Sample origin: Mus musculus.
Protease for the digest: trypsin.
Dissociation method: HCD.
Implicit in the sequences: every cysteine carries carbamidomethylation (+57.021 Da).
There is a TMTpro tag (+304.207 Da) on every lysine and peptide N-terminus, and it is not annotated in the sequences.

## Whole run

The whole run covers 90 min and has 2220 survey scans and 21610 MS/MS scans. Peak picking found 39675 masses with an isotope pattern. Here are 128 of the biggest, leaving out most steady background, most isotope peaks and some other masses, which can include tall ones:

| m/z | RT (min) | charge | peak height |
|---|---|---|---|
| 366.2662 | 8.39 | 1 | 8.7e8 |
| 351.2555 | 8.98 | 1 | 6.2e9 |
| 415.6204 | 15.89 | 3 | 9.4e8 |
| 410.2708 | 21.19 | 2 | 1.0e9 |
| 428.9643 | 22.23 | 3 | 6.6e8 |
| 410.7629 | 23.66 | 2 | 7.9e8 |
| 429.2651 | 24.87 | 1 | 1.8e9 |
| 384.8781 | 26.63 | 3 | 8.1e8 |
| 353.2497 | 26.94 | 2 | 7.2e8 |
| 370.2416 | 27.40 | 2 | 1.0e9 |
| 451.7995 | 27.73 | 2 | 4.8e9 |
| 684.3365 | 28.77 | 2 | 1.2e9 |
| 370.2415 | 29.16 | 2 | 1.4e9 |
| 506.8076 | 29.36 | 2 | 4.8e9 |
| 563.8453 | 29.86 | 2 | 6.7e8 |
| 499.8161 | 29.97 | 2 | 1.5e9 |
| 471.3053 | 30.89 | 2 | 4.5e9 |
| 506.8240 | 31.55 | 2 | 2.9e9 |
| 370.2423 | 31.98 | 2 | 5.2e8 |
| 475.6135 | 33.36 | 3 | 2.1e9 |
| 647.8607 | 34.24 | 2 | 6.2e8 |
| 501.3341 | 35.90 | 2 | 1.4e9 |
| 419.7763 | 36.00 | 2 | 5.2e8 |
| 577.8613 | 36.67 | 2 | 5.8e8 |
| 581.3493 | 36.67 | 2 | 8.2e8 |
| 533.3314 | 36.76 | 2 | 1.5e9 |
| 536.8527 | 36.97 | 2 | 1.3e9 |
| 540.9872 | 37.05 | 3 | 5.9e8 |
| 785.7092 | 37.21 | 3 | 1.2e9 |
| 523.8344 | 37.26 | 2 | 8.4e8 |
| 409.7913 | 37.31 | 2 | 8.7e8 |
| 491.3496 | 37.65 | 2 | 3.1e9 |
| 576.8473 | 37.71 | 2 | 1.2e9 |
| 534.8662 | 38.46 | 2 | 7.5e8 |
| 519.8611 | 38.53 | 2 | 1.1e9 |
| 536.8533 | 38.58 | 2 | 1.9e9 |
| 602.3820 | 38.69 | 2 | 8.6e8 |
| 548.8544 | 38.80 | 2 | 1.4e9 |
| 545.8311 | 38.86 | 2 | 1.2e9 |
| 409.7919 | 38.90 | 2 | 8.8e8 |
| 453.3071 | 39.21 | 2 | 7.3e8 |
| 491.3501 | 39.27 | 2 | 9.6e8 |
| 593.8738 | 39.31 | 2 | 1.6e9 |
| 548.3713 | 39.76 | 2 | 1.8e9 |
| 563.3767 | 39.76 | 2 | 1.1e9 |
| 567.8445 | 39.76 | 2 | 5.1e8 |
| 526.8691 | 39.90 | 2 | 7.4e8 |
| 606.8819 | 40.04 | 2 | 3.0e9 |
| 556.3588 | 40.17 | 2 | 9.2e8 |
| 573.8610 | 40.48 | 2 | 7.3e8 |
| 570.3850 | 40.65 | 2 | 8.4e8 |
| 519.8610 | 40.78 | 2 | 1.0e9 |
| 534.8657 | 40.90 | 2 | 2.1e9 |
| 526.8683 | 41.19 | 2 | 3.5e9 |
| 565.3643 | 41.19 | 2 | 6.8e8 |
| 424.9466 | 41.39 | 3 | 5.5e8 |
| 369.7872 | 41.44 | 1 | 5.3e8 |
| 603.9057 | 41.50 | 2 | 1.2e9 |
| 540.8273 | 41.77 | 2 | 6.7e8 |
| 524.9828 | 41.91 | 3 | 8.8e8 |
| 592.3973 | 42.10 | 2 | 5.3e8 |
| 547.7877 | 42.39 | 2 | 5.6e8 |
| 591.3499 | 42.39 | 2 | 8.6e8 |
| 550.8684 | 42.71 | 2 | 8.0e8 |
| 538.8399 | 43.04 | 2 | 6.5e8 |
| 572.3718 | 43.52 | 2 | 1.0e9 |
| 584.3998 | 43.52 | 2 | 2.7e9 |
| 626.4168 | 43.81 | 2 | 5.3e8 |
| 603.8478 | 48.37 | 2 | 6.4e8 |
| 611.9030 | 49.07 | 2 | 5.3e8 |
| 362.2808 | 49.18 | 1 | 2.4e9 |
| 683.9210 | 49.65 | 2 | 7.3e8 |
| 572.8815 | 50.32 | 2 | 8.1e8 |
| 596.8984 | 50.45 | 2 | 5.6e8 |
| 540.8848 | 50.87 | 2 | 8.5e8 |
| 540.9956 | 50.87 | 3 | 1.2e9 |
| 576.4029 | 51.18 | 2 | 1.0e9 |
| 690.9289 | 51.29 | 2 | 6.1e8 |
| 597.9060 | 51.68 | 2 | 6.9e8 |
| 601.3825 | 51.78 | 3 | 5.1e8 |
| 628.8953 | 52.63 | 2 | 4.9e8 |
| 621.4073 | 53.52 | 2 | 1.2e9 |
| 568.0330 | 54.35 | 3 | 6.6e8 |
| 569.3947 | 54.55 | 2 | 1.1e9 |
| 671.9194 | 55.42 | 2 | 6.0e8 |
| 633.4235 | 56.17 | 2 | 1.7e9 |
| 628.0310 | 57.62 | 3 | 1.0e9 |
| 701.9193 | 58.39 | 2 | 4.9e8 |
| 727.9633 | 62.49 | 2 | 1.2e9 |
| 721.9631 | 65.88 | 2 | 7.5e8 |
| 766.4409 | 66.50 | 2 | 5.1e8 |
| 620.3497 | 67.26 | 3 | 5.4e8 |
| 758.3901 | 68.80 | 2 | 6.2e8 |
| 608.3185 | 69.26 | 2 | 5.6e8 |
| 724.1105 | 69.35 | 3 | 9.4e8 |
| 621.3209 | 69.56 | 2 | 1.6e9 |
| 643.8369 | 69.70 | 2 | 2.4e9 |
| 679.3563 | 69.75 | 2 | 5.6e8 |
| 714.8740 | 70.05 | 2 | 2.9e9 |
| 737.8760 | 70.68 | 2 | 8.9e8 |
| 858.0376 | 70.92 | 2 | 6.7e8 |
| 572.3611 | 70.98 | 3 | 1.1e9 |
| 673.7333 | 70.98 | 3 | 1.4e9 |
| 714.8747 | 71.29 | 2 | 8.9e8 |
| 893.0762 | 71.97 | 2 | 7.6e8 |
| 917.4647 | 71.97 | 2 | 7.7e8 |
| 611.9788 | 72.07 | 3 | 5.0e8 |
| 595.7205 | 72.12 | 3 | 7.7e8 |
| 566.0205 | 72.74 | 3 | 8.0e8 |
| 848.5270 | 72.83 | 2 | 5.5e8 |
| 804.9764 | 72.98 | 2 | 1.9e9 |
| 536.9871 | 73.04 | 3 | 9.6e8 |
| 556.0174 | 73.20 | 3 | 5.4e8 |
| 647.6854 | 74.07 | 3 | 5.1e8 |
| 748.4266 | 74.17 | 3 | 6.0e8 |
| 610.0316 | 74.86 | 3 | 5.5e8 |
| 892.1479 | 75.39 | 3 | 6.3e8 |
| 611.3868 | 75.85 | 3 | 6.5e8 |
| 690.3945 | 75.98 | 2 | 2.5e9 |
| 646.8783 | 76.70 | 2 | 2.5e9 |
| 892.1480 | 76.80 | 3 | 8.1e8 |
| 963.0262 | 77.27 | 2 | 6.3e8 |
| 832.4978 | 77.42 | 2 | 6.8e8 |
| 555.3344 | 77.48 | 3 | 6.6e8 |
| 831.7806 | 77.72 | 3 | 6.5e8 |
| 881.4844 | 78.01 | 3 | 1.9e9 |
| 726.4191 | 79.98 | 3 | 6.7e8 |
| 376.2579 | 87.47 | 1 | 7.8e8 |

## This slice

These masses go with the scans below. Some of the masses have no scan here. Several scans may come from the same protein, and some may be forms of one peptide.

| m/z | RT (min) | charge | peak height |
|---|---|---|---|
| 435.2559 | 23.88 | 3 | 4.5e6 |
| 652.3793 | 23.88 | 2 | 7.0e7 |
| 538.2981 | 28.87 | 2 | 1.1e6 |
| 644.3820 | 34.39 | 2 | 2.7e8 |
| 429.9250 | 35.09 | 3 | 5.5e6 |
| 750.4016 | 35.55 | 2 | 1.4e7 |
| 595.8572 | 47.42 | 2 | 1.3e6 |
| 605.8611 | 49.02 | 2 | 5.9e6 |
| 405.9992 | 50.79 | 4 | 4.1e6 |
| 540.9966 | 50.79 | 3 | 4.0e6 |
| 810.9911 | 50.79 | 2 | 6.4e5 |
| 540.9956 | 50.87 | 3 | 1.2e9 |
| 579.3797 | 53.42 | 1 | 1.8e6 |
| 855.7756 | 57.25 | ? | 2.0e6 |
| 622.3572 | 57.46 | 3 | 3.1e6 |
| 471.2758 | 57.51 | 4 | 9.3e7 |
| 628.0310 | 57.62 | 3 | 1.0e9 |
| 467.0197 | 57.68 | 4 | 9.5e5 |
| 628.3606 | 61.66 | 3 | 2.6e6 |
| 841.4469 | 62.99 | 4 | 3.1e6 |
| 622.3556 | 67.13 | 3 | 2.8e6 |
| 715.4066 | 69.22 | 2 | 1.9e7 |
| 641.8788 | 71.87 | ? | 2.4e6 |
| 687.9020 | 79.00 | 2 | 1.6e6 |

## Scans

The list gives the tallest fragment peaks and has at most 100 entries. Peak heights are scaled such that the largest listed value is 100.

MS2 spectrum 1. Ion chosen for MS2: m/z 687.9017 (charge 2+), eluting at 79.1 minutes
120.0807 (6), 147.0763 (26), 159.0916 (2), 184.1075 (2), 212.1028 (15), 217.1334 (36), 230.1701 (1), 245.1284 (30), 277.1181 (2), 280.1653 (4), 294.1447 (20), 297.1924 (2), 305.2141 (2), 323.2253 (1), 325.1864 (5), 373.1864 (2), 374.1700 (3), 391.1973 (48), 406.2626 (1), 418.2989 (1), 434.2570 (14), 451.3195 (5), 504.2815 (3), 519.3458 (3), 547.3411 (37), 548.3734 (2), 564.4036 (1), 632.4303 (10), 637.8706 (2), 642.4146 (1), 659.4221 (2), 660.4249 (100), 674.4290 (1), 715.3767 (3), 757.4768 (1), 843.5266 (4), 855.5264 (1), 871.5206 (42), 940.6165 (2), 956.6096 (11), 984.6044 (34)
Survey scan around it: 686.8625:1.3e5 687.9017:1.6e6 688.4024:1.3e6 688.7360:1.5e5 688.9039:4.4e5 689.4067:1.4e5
Sequence: ELIPNIPFQ, probability 99%
Annotated peaks: [(120.08, "F immonium"), (147.08, "y1"), (184.11, "internal-PN-CO"), (212.10, "internal-PN"), (217.13, "internal-PF-CO"), (245.13, "internal-PF"), (277.12, "y2-NH3"), (294.14, "y2"), (305.21, "intact tag"), (325.19, "internal-IPN"), (373.19, "y3-H2O"), (374.17, "y3-NH3"), (391.20, "y3"), (406.26, "a1"), (434.26, "b1"), (504.28, "y4"), (519.35, "a2"), (547.34, "b2"), (632.43, "a3"), (642.41, "b3-H2O"), (660.42, "b3"), (715.38, "y6"), (757.48, "b4"), (843.53, "a5"), (871.52, "b5"), (956.61, "a6"), (984.60, "b6")]

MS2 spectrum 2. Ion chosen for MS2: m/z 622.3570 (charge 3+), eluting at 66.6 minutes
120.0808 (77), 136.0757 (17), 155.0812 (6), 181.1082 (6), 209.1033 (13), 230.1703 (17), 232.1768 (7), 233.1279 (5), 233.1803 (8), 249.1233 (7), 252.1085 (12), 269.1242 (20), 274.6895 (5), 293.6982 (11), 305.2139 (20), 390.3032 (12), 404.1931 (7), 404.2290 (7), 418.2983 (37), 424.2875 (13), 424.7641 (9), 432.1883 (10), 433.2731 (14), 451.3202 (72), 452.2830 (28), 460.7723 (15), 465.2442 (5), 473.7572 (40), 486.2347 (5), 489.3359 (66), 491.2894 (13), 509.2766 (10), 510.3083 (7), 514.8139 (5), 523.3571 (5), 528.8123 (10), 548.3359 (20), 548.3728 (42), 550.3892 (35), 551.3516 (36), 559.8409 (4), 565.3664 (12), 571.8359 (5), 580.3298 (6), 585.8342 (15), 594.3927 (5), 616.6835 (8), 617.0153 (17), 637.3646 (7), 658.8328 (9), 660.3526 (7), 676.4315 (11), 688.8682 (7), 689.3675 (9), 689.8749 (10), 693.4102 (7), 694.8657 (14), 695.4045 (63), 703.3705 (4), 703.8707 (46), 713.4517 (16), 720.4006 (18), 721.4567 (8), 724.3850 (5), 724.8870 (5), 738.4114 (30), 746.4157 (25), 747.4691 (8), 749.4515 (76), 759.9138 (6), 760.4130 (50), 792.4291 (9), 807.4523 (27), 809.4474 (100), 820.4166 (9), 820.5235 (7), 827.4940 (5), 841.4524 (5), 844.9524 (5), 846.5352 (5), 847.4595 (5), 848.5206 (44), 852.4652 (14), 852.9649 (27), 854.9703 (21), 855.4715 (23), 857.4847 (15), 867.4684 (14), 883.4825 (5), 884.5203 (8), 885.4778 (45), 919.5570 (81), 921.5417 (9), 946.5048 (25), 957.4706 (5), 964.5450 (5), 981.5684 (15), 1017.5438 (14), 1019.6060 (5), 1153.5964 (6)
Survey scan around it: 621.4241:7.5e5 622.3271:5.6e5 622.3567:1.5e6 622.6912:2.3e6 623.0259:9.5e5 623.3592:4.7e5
Sequence: IAPYVAHNFN[Ammonia-loss]K, probability 70%
Annotated peaks: [(120.08, "F immonium"), (136.08, "Y immonium"), (181.11, "internal-AH-CO"), (209.10, "internal-AH"), (252.11, "internal-HN"), (305.21, "intact tag"), (390.30, "a1"), (418.30, "b1"), (451.32, "y1"), (465.24, "y5-NH3^2"), (473.76, "y5^2"), (489.34, "b2"), (509.28, "y6^2"), (528.81, "b7^2"), (548.34, "y2"), (585.83, "b8^2"), (616.68, "p-NH3^3"), (617.02, "p-NH3^3 M+1"), (688.87, "y9^2"), (689.37, "y9^2 M+1"), (689.87, "y9^2 M+2"), (695.40, "y3"), (721.46, "a4"), (724.39, "y10^2"), (724.89, "y10^2 M+1"), (749.45, "b4"), (809.45, "y4"), (820.52, "a5"), (848.52, "b5"), (919.56, "b6"), (946.50, "y5"), (1017.54, "y6")]

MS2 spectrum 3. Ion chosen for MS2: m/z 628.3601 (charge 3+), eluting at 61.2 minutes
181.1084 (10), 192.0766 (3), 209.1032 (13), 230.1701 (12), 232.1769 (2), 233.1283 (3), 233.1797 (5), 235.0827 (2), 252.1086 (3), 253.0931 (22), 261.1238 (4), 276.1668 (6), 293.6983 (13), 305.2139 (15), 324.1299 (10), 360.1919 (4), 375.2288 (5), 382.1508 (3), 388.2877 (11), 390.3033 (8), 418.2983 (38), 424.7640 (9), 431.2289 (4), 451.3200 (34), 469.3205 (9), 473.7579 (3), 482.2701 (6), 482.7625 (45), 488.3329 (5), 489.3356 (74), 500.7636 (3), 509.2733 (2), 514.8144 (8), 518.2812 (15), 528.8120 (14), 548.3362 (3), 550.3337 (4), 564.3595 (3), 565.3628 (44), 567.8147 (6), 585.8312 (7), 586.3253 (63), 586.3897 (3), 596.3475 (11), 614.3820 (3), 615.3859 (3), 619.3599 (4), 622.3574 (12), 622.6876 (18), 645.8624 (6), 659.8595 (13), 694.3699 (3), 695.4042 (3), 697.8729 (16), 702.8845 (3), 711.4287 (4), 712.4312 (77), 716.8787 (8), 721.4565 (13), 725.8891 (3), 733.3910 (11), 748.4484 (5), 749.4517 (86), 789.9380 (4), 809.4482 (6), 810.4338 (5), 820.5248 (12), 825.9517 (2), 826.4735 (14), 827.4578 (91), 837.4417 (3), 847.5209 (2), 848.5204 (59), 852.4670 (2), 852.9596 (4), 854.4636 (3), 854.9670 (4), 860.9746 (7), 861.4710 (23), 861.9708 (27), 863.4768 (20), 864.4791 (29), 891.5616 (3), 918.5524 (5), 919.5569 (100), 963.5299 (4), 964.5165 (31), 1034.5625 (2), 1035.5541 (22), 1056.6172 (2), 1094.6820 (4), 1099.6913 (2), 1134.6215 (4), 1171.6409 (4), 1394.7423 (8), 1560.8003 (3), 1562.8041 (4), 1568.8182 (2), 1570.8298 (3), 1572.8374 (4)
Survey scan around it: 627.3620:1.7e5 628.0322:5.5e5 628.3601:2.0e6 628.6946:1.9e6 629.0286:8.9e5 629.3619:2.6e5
Sequence: IAPYVAHN[Deamidated]FNK, probability 99%
Annotated peaks: [(181.11, "internal-AH-CO"), (209.10, "internal-AH"), (233.13, "internal-PY-CO"), (253.09, "internal-HN[Deamidated]"), (261.12, "internal-PY"), (305.21, "intact tag"), (324.13, "internal-AHN[Deamidated]"), (360.19, "internal-PYV"), (390.30, "a1"), (418.30, "b1"), (431.23, "internal-APYV"), (451.32, "y1"), (482.76, "y5^2"), (489.34, "b2"), (518.28, "y6^2"), (528.81, "b7^2"), (548.34, "y2-NH3"), (565.36, "y2"), (567.81, "y7^2"), (586.33, "b8^2"), (586.39, "b3"), (622.36, "p-H2O^3"), (622.69, "p-NH3^3"), (659.86, "b9^2"), (695.40, "y3-NH3"), (697.87, "y9^2"), (712.43, "y3"), (716.88, "b10^2"), (721.46, "a4"), (733.39, "y10^2"), (749.45, "b4"), (809.45, "y4-H2O"), (810.43, "y4-NH3"), (820.52, "a5"), (827.46, "y4"), (848.52, "b5"), (891.56, "a6"), (919.56, "b6"), (964.52, "y5"), (1035.55, "y6"), (1056.62, "b7"), (1134.62, "y7"), (1171.64, "b8"), (1394.74, "y9")]

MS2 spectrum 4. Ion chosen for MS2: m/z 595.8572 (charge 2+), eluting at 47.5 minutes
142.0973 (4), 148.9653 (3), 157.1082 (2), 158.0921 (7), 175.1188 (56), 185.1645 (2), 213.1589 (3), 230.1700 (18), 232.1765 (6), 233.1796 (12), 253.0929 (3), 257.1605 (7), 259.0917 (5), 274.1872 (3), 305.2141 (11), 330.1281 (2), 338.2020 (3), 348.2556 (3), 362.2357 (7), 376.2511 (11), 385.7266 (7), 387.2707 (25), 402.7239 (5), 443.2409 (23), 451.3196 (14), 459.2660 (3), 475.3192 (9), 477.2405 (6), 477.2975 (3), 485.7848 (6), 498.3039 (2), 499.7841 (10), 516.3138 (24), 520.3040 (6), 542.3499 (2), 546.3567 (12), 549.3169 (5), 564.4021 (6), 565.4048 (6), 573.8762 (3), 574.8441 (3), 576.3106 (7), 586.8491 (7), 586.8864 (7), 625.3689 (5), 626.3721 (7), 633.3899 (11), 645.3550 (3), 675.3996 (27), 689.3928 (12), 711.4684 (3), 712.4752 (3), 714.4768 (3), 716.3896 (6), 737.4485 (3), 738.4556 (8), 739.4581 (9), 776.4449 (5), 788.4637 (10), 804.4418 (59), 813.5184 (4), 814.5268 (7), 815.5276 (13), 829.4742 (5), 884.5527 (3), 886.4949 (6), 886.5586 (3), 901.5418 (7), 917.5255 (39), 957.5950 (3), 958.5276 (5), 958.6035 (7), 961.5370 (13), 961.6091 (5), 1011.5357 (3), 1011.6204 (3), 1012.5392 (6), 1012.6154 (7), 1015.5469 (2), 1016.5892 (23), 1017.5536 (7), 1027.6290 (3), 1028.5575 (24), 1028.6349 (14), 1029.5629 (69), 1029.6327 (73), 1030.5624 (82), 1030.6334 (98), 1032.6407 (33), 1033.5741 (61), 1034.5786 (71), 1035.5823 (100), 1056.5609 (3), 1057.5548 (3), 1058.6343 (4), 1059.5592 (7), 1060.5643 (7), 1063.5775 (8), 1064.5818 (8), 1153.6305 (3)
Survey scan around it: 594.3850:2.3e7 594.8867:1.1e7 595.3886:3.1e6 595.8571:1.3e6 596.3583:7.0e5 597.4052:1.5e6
Sequence: GLAEELVR, probability 99%
Annotated peaks: [(157.11, "y1-H2O"), (158.09, "y1-NH3"), (175.12, "y1"), (257.16, "y2-NH3"), (274.19, "y2"), (305.21, "intact tag"), (330.13, "internal-AEE"), (362.24, "b1"), (387.27, "y3"), (475.32, "b2"), (498.30, "y4-H2O"), (516.31, "y4"), (546.36, "b3"), (586.85, "p-H2O^2"), (645.36, "y5"), (675.40, "b4"), (716.39, "y6"), (776.44, "a5"), (804.44, "b5"), (829.47, "y7"), (917.53, "b6"), (1016.59, "b7")]

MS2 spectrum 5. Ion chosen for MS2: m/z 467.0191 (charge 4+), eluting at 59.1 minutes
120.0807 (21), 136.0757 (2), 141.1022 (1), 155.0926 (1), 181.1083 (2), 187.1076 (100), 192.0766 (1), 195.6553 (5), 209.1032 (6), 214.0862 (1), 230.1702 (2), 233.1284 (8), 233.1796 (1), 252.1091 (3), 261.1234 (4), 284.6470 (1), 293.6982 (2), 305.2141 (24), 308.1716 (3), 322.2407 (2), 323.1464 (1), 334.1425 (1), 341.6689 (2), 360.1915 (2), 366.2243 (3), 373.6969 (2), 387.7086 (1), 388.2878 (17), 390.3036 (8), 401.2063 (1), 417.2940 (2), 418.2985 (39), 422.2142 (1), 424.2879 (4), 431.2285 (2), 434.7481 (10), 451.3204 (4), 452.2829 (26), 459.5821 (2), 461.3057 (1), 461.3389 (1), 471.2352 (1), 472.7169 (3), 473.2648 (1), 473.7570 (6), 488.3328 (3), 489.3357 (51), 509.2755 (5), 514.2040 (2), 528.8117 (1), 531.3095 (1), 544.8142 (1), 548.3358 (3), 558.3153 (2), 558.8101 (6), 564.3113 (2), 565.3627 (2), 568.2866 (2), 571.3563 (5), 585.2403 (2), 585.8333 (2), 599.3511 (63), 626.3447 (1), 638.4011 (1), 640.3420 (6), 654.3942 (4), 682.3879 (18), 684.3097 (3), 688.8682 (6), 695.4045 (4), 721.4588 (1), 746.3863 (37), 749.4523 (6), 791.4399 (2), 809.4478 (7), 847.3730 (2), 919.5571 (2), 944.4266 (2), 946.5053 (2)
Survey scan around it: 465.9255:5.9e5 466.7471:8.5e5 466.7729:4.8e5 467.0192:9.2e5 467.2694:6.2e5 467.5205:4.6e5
Compared with scan 3, the neutral mass is about 18.01 Da lighter. Recurring here: scan 3's b1, b2, b4, b6, b7^2 and y1. Shifted by that mass, divided by the ion's charge: that scan's y4 to 809.45, y5 to 946.51, y5^2 to 473.76, y6^2 to 509.28, y7^2 to 558.81.
Sequence: IAPYVAHNFN[Ammonia-loss]K, probability 70%
Annotated peaks: [(120.08, "F immonium"), (136.08, "Y immonium"), (305.21, "intact tag"), (308.17, "internal-VAH"), (323.15, "internal-AHN"), (360.19, "internal-PYV"), (390.30, "a1"), (418.30, "b1"), (422.21, "internal-VAHN"), (431.23, "internal-APYV"), (451.32, "y1"), (459.58, "y9^3"), (461.34, "a2"), (471.24, "internal-YVAH"), (473.76, "y5^2"), (489.34, "b2"), (509.28, "y6^2"), (528.81, "b7^2"), (531.31, "y2-NH3"), (548.34, "y2"), (558.81, "y7^2"), (568.29, "internal-PYVAH"), (585.83, "b8^2"), (640.34, "y8^2"), (688.87, "y9^2"), (695.40, "y3"), (721.46, "a4"), (749.45, "b4"), (791.44, "y4-H2O"), (809.45, "y4"), (919.56, "b6"), (946.51, "y5")]

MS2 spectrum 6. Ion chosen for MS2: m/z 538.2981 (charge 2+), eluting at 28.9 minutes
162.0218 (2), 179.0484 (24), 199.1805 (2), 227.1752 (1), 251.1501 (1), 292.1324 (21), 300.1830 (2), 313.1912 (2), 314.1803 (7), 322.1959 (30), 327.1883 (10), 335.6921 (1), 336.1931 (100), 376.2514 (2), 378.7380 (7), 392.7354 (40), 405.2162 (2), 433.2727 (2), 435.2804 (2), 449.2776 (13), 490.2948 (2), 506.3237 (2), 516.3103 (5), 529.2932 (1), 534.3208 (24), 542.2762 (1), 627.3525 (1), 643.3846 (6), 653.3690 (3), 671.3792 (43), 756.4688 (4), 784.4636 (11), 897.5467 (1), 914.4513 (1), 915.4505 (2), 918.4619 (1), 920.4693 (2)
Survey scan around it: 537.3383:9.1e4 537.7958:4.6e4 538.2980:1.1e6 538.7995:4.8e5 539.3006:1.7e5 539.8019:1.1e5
Sequence: AGTHILC, probability 99%
Annotated peaks: [(179.05, "y1"), (199.18, "internal-IL-CO"), (227.18, "internal-IL"), (251.15, "internal-HI"), (292.13, "y2"), (327.19, "b4-H2O^2"), (336.19, "b4^2"), (376.25, "b1"), (392.74, "b5^2"), (405.22, "y3"), (433.27, "b2"), (449.28, "b6^2"), (506.32, "a3"), (516.31, "b3-H2O"), (529.29, "p-H2O^2"), (534.32, "b3"), (542.28, "y4"), (643.38, "a4"), (653.37, "b4-H2O"), (671.38, "b4"), (756.47, "a5"), (784.46, "b5"), (897.55, "b6")]

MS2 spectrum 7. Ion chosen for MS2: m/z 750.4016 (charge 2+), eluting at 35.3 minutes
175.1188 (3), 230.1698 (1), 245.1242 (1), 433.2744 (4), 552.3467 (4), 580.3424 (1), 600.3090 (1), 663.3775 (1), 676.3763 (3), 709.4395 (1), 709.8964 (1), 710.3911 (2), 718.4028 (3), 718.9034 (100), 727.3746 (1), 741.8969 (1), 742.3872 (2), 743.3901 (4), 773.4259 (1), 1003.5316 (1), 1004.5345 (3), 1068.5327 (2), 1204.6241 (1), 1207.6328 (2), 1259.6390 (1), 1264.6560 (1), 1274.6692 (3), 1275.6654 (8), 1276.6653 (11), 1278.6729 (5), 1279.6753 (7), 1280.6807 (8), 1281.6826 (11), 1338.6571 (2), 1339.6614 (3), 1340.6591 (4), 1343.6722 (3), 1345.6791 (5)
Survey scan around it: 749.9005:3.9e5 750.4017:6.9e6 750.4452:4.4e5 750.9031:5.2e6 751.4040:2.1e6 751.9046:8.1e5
Sequence: QFM[Oxidation]VQNGLSR, probability 75%
Annotated peaks: [(175.12, "y1"), (245.12, "y2-NH3"), (433.27, "b1"), (552.35, "a2"), (580.34, "b2"), (663.38, "b3-CH4SO"), (718.40, "p-CH4SO^2"), (727.37, "b3"), (741.90, "p-NH3^2"), (773.43, "y7"), (1003.53, "y9-CH4SO"), (1068.53, "b6")]

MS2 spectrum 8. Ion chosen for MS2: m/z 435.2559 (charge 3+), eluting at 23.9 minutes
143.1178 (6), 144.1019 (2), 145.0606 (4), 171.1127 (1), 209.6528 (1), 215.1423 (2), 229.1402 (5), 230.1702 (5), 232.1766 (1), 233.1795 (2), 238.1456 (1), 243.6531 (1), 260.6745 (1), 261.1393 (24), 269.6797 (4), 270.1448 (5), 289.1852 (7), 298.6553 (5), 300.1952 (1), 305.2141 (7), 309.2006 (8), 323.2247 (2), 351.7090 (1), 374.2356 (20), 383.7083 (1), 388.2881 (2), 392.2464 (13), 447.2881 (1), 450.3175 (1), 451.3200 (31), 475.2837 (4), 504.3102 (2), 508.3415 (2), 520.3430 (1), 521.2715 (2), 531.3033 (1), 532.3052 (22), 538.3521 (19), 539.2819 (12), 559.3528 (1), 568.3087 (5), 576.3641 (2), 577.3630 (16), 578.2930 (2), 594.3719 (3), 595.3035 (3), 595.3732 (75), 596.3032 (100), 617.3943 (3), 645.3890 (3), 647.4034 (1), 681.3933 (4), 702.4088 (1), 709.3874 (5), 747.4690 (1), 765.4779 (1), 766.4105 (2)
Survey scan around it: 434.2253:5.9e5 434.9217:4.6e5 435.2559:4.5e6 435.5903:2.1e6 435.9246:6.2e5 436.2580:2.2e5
Sequence: SM[Oxidation]GLGSK, probability 99%
Annotated peaks: [(143.12, "internal-GL-CO"), (145.06, "internal-GS"), (171.11, "internal-GL"), (260.67, "y2-H2O^2"), (269.68, "y2^2"), (289.19, "y3-H2O^2"), (305.21, "intact tag"), (374.24, "y5-H2O^2"), (392.25, "b1"), (451.32, "y1"), (475.28, "b2-CH4SO"), (520.34, "y2-H2O"), (521.27, "b2-H2O"), (532.31, "b3-CH4SO"), (538.35, "y2"), (539.28, "b2"), (568.31, "a3"), (577.36, "y3-H2O"), (578.29, "b3-H2O"), (595.37, "y3"), (596.30, "b3"), (645.39, "b4-CH4SO"), (681.39, "a4"), (702.41, "b5-CH4SO"), (709.39, "b4"), (747.47, "y5-H2O"), (765.48, "y5"), (766.41, "b5")]

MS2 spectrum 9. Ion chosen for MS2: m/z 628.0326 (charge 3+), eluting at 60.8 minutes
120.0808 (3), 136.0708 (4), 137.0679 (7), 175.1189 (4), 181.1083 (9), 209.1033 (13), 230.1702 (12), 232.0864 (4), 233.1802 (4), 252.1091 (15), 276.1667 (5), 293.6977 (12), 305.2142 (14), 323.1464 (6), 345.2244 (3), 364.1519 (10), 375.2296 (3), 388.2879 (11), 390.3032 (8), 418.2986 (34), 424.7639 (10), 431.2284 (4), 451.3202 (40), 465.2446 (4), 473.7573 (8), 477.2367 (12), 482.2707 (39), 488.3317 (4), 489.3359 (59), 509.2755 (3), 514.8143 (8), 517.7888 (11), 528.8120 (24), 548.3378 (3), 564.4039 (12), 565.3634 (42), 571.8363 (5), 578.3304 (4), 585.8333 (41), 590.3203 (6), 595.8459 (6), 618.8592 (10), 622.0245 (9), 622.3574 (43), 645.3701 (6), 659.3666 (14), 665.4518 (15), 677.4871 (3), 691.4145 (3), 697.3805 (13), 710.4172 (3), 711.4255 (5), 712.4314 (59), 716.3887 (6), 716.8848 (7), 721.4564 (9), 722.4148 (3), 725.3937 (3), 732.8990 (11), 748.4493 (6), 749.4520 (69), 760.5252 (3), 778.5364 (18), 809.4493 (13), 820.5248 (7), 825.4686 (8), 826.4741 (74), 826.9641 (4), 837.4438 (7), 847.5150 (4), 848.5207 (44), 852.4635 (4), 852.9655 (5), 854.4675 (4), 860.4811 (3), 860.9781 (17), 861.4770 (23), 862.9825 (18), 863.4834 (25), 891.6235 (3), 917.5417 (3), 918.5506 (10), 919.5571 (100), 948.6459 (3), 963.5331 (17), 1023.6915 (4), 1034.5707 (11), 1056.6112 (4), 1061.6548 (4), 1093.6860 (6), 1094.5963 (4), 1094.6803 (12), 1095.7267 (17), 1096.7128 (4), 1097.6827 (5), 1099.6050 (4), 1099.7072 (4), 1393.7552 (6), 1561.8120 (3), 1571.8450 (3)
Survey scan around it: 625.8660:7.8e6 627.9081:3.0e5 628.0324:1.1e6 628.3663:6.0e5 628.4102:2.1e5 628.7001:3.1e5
Against scan 3, this peptide measures about 0.98 Da lighter. Recurring here: scan 3's b4, b5, b6, b7, b7^2, y1, y2 and y3. Moved by the same mass, divided by the ion's charge: that scan's b8^2 to 585.83, b9^2 to 659.37, b10^2 to 716.39, y4 to 826.47, y5 to 963.53.
Sequence: IAPYVAHNFNK, probability 99%
Annotated peaks: [(120.08, "F immonium"), (181.11, "internal-AH-CO"), (209.10, "internal-AH"), (252.11, "internal-HN"), (305.21, "intact tag"), (323.15, "internal-AHN"), (390.30, "a1"), (418.30, "b1"), (431.23, "internal-APYV"), (451.32, "y1"), (473.76, "y5-NH3^2"), (482.27, "y5^2"), (489.34, "b2"), (509.28, "y6-NH3^2"), (517.79, "y6^2"), (528.81, "b7^2"), (548.34, "y2-NH3"), (565.36, "y2"), (585.83, "b8^2"), (622.02, "p-H2O^3"), (622.36, "p-NH3^3"), (659.37, "b9^2"), (697.38, "y9^2"), (712.43, "y3"), (716.39, "b10^2"), (716.88, "b10^2 M+1"), (721.46, "a4"), (732.90, "y10^2"), (749.45, "b4"), (809.45, "y4-NH3"), (820.52, "a5"), (826.47, "y4"), (848.52, "b5"), (919.56, "b6"), (963.53, "y5"), (1034.57, "y6"), (1056.61, "b7"), (1393.76, "y9")]

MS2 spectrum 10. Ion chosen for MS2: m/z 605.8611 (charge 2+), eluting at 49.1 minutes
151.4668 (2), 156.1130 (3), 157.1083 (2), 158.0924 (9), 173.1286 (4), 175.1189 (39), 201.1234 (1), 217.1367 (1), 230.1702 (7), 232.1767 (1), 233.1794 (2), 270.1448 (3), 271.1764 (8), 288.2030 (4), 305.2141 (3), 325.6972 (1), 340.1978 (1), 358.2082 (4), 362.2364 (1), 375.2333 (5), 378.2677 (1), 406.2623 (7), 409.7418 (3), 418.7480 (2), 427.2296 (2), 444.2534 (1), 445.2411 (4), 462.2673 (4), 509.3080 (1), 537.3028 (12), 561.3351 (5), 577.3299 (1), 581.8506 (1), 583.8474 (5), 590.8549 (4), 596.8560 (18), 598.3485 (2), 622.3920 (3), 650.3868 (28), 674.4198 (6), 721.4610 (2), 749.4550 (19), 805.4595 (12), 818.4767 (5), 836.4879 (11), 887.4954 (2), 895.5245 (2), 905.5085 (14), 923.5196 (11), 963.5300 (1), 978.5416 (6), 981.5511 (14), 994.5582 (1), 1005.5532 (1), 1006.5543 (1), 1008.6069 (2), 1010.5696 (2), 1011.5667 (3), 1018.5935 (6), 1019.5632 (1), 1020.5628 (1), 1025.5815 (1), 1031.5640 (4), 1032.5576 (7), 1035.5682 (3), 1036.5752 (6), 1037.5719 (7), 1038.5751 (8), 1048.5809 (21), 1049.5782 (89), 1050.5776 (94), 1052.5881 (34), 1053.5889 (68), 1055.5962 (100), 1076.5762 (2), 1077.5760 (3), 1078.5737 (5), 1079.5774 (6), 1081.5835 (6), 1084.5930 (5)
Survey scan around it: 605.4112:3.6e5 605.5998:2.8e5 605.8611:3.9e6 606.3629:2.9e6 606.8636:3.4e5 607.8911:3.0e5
Sequence: TMLVSSLR, probability 99%
Annotated peaks: [(157.11, "y1-H2O"), (158.09, "y1-NH3"), (175.12, "y1"), (271.18, "y2-NH3"), (288.20, "y2"), (305.21, "intact tag"), (358.21, "y3-NH3"), (375.23, "y3"), (378.27, "a1"), (406.26, "b1"), (444.25, "y4-H2O"), (445.24, "y4-NH3"), (462.27, "y4"), (509.31, "a2"), (537.30, "b2"), (561.34, "y5"), (596.86, "p-H2O^2"), (622.39, "a3"), (650.39, "b3"), (674.42, "y6"), (721.46, "a4"), (749.46, "b4"), (805.46, "y7"), (818.48, "b5-H2O"), (836.49, "b5"), (895.52, "a6"), (905.51, "b6-H2O"), (923.52, "b6"), (1018.59, "b7-H2O")]

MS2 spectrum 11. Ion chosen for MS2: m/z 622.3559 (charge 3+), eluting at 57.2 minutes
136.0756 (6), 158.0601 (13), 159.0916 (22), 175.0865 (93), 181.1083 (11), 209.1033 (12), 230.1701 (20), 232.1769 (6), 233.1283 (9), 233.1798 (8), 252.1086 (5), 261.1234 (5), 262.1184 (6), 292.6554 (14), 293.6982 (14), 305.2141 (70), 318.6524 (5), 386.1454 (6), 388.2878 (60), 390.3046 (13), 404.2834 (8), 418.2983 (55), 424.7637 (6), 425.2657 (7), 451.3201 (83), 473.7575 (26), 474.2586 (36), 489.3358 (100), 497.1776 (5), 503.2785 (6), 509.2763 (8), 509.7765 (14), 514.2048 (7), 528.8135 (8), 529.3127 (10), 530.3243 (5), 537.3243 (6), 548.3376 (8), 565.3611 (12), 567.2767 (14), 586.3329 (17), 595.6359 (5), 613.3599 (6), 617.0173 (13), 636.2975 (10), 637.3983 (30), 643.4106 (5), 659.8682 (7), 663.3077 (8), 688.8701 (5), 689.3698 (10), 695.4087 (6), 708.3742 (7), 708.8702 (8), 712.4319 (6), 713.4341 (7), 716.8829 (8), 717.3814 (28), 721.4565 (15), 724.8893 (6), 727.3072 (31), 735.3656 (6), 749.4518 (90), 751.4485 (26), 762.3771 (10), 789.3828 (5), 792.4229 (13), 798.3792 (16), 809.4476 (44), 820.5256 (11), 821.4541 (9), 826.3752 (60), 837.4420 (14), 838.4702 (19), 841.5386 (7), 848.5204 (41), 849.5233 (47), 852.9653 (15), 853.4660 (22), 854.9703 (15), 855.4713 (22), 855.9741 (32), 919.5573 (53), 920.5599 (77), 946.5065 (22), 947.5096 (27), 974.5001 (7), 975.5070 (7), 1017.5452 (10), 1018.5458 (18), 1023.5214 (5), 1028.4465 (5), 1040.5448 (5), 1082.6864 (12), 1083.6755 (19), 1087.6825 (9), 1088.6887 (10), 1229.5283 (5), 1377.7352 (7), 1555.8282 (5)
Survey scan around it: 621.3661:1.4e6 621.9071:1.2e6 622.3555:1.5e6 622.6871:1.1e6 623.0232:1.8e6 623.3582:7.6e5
Against scan 9, the neutral mass is about 17.03 Da lighter. The peaks in common include that scan's b2, b4, b5, b6, b7^2, y1, y2 and y3. Moved by the same mass, divided by the ion's charge: scan 9's y4 to 809.45, y5 to 946.51, y5^2 to 473.76, y6 to 1017.55, y6^2 to 509.28.
Sequence: IAPYVAHN[Ammonia-loss]FNK, probability 75%
Annotated peaks: [(136.08, "Y immonium"), (305.21, "intact tag"), (390.30, "a1"), (418.30, "b1"), (451.32, "y1"), (473.76, "y5^2"), (489.34, "b2"), (509.28, "y6^2"), (528.81, "b7^2"), (529.31, "b7^2 M+1"), (548.34, "y2-NH3"), (565.36, "y2"), (688.87, "y9^2"), (695.41, "y3-NH3"), (712.43, "y3"), (721.46, "a4"), (749.45, "b4"), (792.42, "y4-NH3"), (809.45, "y4"), (820.53, "a5"), (848.52, "b5"), (919.56, "b6"), (946.51, "y5"), (1017.55, "y6")]

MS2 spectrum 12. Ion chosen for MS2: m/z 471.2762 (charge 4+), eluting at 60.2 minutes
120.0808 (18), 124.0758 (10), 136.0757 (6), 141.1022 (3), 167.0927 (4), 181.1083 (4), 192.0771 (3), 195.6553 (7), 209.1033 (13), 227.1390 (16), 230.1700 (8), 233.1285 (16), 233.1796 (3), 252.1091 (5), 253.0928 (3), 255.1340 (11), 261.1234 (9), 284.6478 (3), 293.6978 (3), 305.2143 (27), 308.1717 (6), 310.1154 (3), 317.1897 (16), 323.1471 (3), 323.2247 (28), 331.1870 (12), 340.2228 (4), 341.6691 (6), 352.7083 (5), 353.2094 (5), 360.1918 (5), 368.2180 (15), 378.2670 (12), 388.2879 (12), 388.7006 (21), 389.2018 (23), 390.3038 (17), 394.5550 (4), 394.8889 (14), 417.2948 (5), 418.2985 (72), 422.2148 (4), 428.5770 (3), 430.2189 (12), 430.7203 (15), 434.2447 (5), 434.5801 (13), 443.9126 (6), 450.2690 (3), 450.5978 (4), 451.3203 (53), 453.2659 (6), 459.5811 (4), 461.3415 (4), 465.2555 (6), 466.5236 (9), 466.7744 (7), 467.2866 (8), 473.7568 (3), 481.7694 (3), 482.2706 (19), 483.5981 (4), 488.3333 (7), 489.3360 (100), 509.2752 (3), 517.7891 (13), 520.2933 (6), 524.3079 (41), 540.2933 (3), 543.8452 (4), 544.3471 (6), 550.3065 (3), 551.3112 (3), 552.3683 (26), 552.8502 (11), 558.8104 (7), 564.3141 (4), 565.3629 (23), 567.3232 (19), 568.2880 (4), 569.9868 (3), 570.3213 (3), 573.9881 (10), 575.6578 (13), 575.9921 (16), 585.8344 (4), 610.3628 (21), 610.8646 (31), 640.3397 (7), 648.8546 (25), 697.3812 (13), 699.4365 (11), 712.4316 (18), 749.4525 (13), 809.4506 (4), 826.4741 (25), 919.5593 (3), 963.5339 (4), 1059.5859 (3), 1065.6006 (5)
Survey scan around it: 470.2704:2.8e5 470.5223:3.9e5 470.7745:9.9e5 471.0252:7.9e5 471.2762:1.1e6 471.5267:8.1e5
Same neutral mass as scan 9, at another charge. Recurring here: that scan's y1, y2, y3, y4, y5, y5^2, y6^2 and y9^2.
Sequence: IAPYVAHNFNK, probability 99%
Annotated peaks: [(120.08, "F immonium"), (136.08, "Y immonium"), (181.11, "internal-AH-CO"), (209.10, "internal-AH"), (233.13, "internal-PY-CO"), (252.11, "internal-HN"), (261.12, "internal-PY"), (305.21, "intact tag"), (308.17, "internal-VAH"), (323.15, "internal-AHN"), (360.19, "internal-PYV"), (390.30, "a1"), (418.30, "b1"), (422.21, "internal-VAHN"), (451.32, "y1"), (461.34, "a2"), (465.26, "y9^3"), (466.77, "p-H2O^4"), (473.76, "y5-NH3^2"), (482.27, "y5^2"), (489.34, "b2"), (509.28, "y6-NH3^2"), (517.79, "y6^2"), (558.81, "y7-NH3^2"), (565.36, "y2"), (567.32, "y7^2"), (568.29, "internal-PYVAH"), (585.83, "b8^2"), (640.34, "y8-NH3^2"), (648.85, "y8^2"), (697.38, "y9^2"), (712.43, "y3"), (749.45, "b4"), (809.45, "y4-NH3"), (826.47, "y4"), (919.56, "b6"), (963.53, "y5")]

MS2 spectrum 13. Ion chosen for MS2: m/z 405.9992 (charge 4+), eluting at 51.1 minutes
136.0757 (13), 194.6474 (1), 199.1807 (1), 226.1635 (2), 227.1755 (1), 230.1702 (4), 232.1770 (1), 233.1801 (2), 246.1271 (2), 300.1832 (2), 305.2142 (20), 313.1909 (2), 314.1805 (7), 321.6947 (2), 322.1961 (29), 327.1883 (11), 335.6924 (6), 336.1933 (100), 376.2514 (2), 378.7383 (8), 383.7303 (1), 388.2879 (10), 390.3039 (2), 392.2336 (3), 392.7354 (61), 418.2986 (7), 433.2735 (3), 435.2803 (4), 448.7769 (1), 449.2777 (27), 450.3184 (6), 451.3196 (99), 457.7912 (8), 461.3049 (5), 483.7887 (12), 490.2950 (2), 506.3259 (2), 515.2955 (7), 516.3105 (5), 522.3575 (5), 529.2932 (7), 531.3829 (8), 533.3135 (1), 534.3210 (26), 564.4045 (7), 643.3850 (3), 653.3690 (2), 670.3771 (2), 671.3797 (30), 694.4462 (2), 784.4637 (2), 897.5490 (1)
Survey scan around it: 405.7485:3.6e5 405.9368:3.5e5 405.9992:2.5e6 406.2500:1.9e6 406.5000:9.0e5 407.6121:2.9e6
Against scan 6, this peptide measures about 545.39 Da heavier. Recurring here: scan 6's b2, b3, b4, b4^2, b5, b5^2, b6 and b6^2.
Sequence: AGTHILCIK, probability 99%
Annotated peaks: [(199.18, "internal-IL-CO"), (226.16, "y1^2"), (227.18, "internal-IL"), (305.21, "intact tag"), (327.19, "b4-H2O^2"), (336.19, "b4^2"), (376.25, "b1"), (383.73, "b5-H2O^2"), (392.74, "b5^2"), (433.27, "b2"), (449.28, "b6^2"), (451.32, "y1"), (506.33, "a3"), (516.31, "b3-H2O"), (529.29, "b7^2"), (534.32, "b3"), (564.40, "y2"), (643.39, "a4"), (653.37, "b4-H2O"), (671.38, "b4"), (784.46, "b5"), (897.55, "b6")]

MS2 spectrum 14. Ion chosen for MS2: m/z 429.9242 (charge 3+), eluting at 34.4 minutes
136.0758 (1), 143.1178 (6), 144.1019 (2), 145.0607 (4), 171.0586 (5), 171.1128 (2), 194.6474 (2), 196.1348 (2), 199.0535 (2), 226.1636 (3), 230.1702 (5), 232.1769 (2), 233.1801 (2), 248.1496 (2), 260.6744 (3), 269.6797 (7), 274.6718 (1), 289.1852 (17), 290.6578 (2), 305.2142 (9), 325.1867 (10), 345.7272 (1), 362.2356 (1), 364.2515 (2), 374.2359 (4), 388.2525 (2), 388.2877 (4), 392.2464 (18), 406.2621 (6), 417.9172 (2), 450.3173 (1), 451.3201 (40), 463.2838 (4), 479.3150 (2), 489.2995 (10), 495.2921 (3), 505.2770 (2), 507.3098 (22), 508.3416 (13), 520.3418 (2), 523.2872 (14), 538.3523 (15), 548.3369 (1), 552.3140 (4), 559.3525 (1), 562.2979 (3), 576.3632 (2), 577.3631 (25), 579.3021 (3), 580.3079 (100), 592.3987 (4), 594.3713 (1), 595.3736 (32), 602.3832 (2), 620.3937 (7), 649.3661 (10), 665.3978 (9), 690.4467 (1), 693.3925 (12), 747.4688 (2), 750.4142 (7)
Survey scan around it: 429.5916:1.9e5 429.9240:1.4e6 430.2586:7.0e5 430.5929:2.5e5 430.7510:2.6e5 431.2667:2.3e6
Compared with scan 8, this peptide measures about 16.00 Da lighter. Shared peaks include that scan's b1, y1, y2, y2^2 and y3. Shifted by that mass: that scan's b2 to 523.29, b3 to 580.31, b4 to 693.39, b5 to 750.41.
Sequence: SMGLGSK, probability 99%
Annotated peaks: [(143.12, "internal-GL-CO"), (145.06, "internal-GS"), (171.11, "internal-GL"), (226.16, "y1^2"), (260.67, "y2-H2O^2"), (269.68, "y2^2"), (289.19, "y3-H2O^2"), (305.21, "intact tag"), (345.73, "y4-H2O^2"), (364.25, "a1"), (374.24, "y5-H2O^2"), (392.25, "b1"), (451.32, "y1"), (495.29, "a2"), (505.28, "b2-H2O"), (520.34, "y2-H2O"), (523.29, "b2"), (538.35, "y2"), (552.31, "a3"), (562.30, "b3-H2O"), (577.36, "y3-H2O"), (580.31, "b3"), (595.37, "y3"), (665.40, "a4"), (690.45, "y4-H2O"), (693.39, "b4"), (747.47, "y5-H2O"), (750.41, "b5")]

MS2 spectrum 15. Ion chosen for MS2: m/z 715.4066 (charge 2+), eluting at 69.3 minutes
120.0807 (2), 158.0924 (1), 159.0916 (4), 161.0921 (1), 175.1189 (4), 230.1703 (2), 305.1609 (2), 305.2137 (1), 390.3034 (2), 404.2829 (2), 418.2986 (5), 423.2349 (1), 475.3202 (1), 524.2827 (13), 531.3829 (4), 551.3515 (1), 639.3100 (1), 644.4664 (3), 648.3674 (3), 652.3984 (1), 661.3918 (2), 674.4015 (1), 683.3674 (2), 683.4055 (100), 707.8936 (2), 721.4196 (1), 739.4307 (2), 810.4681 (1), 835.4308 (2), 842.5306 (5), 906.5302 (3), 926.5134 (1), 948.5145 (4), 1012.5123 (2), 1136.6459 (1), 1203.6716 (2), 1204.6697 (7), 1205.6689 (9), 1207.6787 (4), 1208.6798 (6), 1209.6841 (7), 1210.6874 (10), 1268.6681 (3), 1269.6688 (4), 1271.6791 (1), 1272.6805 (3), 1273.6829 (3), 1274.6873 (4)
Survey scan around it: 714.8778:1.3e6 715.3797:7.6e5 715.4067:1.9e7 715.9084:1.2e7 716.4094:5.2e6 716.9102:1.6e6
Sequence: LLLM[Oxidation]DTTFR, probability 99%
Annotated peaks: [(120.08, "F immonium"), (158.09, "y1-NH3"), (175.12, "y1"), (305.16, "y2-NH3"), (305.21, "intact tag"), (390.30, "a1"), (418.30, "b1"), (423.23, "y3"), (524.28, "y4"), (531.38, "b2"), (639.31, "y5"), (644.47, "b3"), (683.41, "p-CH4SO^2"), (835.43, "y7-CH4SO"), (842.53, "b5-CH4SO"), (906.53, "b5"), (948.51, "y8-CH4SO"), (1012.51, "y8")]

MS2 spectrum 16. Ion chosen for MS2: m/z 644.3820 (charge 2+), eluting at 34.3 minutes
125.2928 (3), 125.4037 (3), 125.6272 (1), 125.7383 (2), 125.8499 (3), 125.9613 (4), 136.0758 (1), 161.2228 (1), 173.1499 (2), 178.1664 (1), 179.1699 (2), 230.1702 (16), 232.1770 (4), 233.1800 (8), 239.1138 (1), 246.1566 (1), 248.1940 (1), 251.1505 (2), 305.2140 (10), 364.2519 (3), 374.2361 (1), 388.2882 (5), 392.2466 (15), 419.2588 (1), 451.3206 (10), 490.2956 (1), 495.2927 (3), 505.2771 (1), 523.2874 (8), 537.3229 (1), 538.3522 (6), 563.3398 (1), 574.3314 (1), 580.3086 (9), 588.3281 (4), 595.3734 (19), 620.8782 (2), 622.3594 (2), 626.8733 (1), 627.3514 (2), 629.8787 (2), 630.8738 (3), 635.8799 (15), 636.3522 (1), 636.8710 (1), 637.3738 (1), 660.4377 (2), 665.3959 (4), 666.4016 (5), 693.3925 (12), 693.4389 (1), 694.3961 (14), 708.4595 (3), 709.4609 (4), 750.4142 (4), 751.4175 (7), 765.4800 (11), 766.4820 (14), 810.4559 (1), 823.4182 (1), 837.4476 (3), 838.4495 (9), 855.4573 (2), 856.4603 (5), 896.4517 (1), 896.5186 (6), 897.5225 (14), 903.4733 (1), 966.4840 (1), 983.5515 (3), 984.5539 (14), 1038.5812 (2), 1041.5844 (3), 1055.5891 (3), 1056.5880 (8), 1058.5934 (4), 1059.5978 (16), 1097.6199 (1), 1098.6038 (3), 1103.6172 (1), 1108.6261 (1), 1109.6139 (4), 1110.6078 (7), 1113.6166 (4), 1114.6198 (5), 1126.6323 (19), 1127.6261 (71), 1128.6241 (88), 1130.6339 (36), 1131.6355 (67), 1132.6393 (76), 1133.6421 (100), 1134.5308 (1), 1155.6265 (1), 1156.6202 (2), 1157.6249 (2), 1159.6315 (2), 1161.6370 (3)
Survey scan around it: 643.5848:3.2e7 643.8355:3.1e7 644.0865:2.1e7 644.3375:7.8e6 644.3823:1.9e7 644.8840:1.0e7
The same neutral mass as scan 14, at another charge and at about the same time. The peaks in common include scan 14's b1, b2, b3, b4, b5, y1, y2 and y3.
Sequence: SMGLGSK, probability 99%
Annotated peaks: [(305.21, "intact tag"), (364.25, "a1"), (374.24, "y5-H2O^2"), (392.25, "b1"), (451.32, "y1"), (495.29, "a2"), (505.28, "b2-H2O"), (523.29, "b2"), (538.35, "y2"), (580.31, "b3"), (595.37, "y3"), (665.40, "a4"), (693.39, "b4"), (708.46, "y4"), (750.41, "b5"), (765.48, "y5"), (837.45, "b6"), (896.52, "y6")]

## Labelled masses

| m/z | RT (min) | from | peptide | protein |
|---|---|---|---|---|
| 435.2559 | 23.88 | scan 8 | SM[Oxidation]GLGSK | Pc |
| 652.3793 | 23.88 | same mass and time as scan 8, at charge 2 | SM[Oxidation]GLGSK | Pc |
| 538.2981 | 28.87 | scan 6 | AGTHILC | Pc |
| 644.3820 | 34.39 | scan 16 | SMGLGSK | Pc |
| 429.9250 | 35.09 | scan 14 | SMGLGSK | Pc |
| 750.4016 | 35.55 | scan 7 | QFM[Oxidation]VQNGLSR (uncertain) | Pc, if the peptide is right |
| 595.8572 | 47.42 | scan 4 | GLAEELVR | Pc |
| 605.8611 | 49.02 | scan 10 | TMLVSSLR | Pc |
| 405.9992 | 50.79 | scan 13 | AGTHILCIK | Pc |
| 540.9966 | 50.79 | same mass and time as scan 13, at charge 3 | AGTHILCIK | Pc |
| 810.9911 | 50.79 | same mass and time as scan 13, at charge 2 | AGTHILCIK | Pc |
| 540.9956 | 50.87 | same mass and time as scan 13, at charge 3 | AGTHILCIK | Pc |
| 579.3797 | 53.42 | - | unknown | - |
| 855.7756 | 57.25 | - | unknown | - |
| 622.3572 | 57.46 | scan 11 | IAPYVAHN[Ammonia-loss]FNK (uncertain) | Pc, if the peptide is right |
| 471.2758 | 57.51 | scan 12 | IAPYVAHNFNK | Pc |
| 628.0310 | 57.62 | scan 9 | IAPYVAHNFNK | Pc |
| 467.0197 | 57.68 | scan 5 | IAPYVAHNFN[Ammonia-loss]K (uncertain) | Pc, if the peptide is right |
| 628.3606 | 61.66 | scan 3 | IAPYVAHN[Deamidated]FNK | Pc |
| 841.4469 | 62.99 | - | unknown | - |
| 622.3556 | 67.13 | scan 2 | IAPYVAHNFN[Ammonia-loss]K (uncertain) | Pc, if the peptide is right |
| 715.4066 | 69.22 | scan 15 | LLLM[Oxidation]DTTFR | Pc |
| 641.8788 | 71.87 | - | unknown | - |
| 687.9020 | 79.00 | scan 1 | ELIPNIPFQ | Pc |

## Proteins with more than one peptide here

- Scans 1, 3, 4, 6, 8, 9, 10, 12, 13, 14, 15 and 16: 8 peptides of Pyruvate carboxylase, mitochondrial (Pc, Q05920). These scans cover residues 563-571, 590-600, 632-640, 725-741, 753-760 and 880-886 of its 1178 residues. Scans 2, 5, 7 and 11 may belong here too.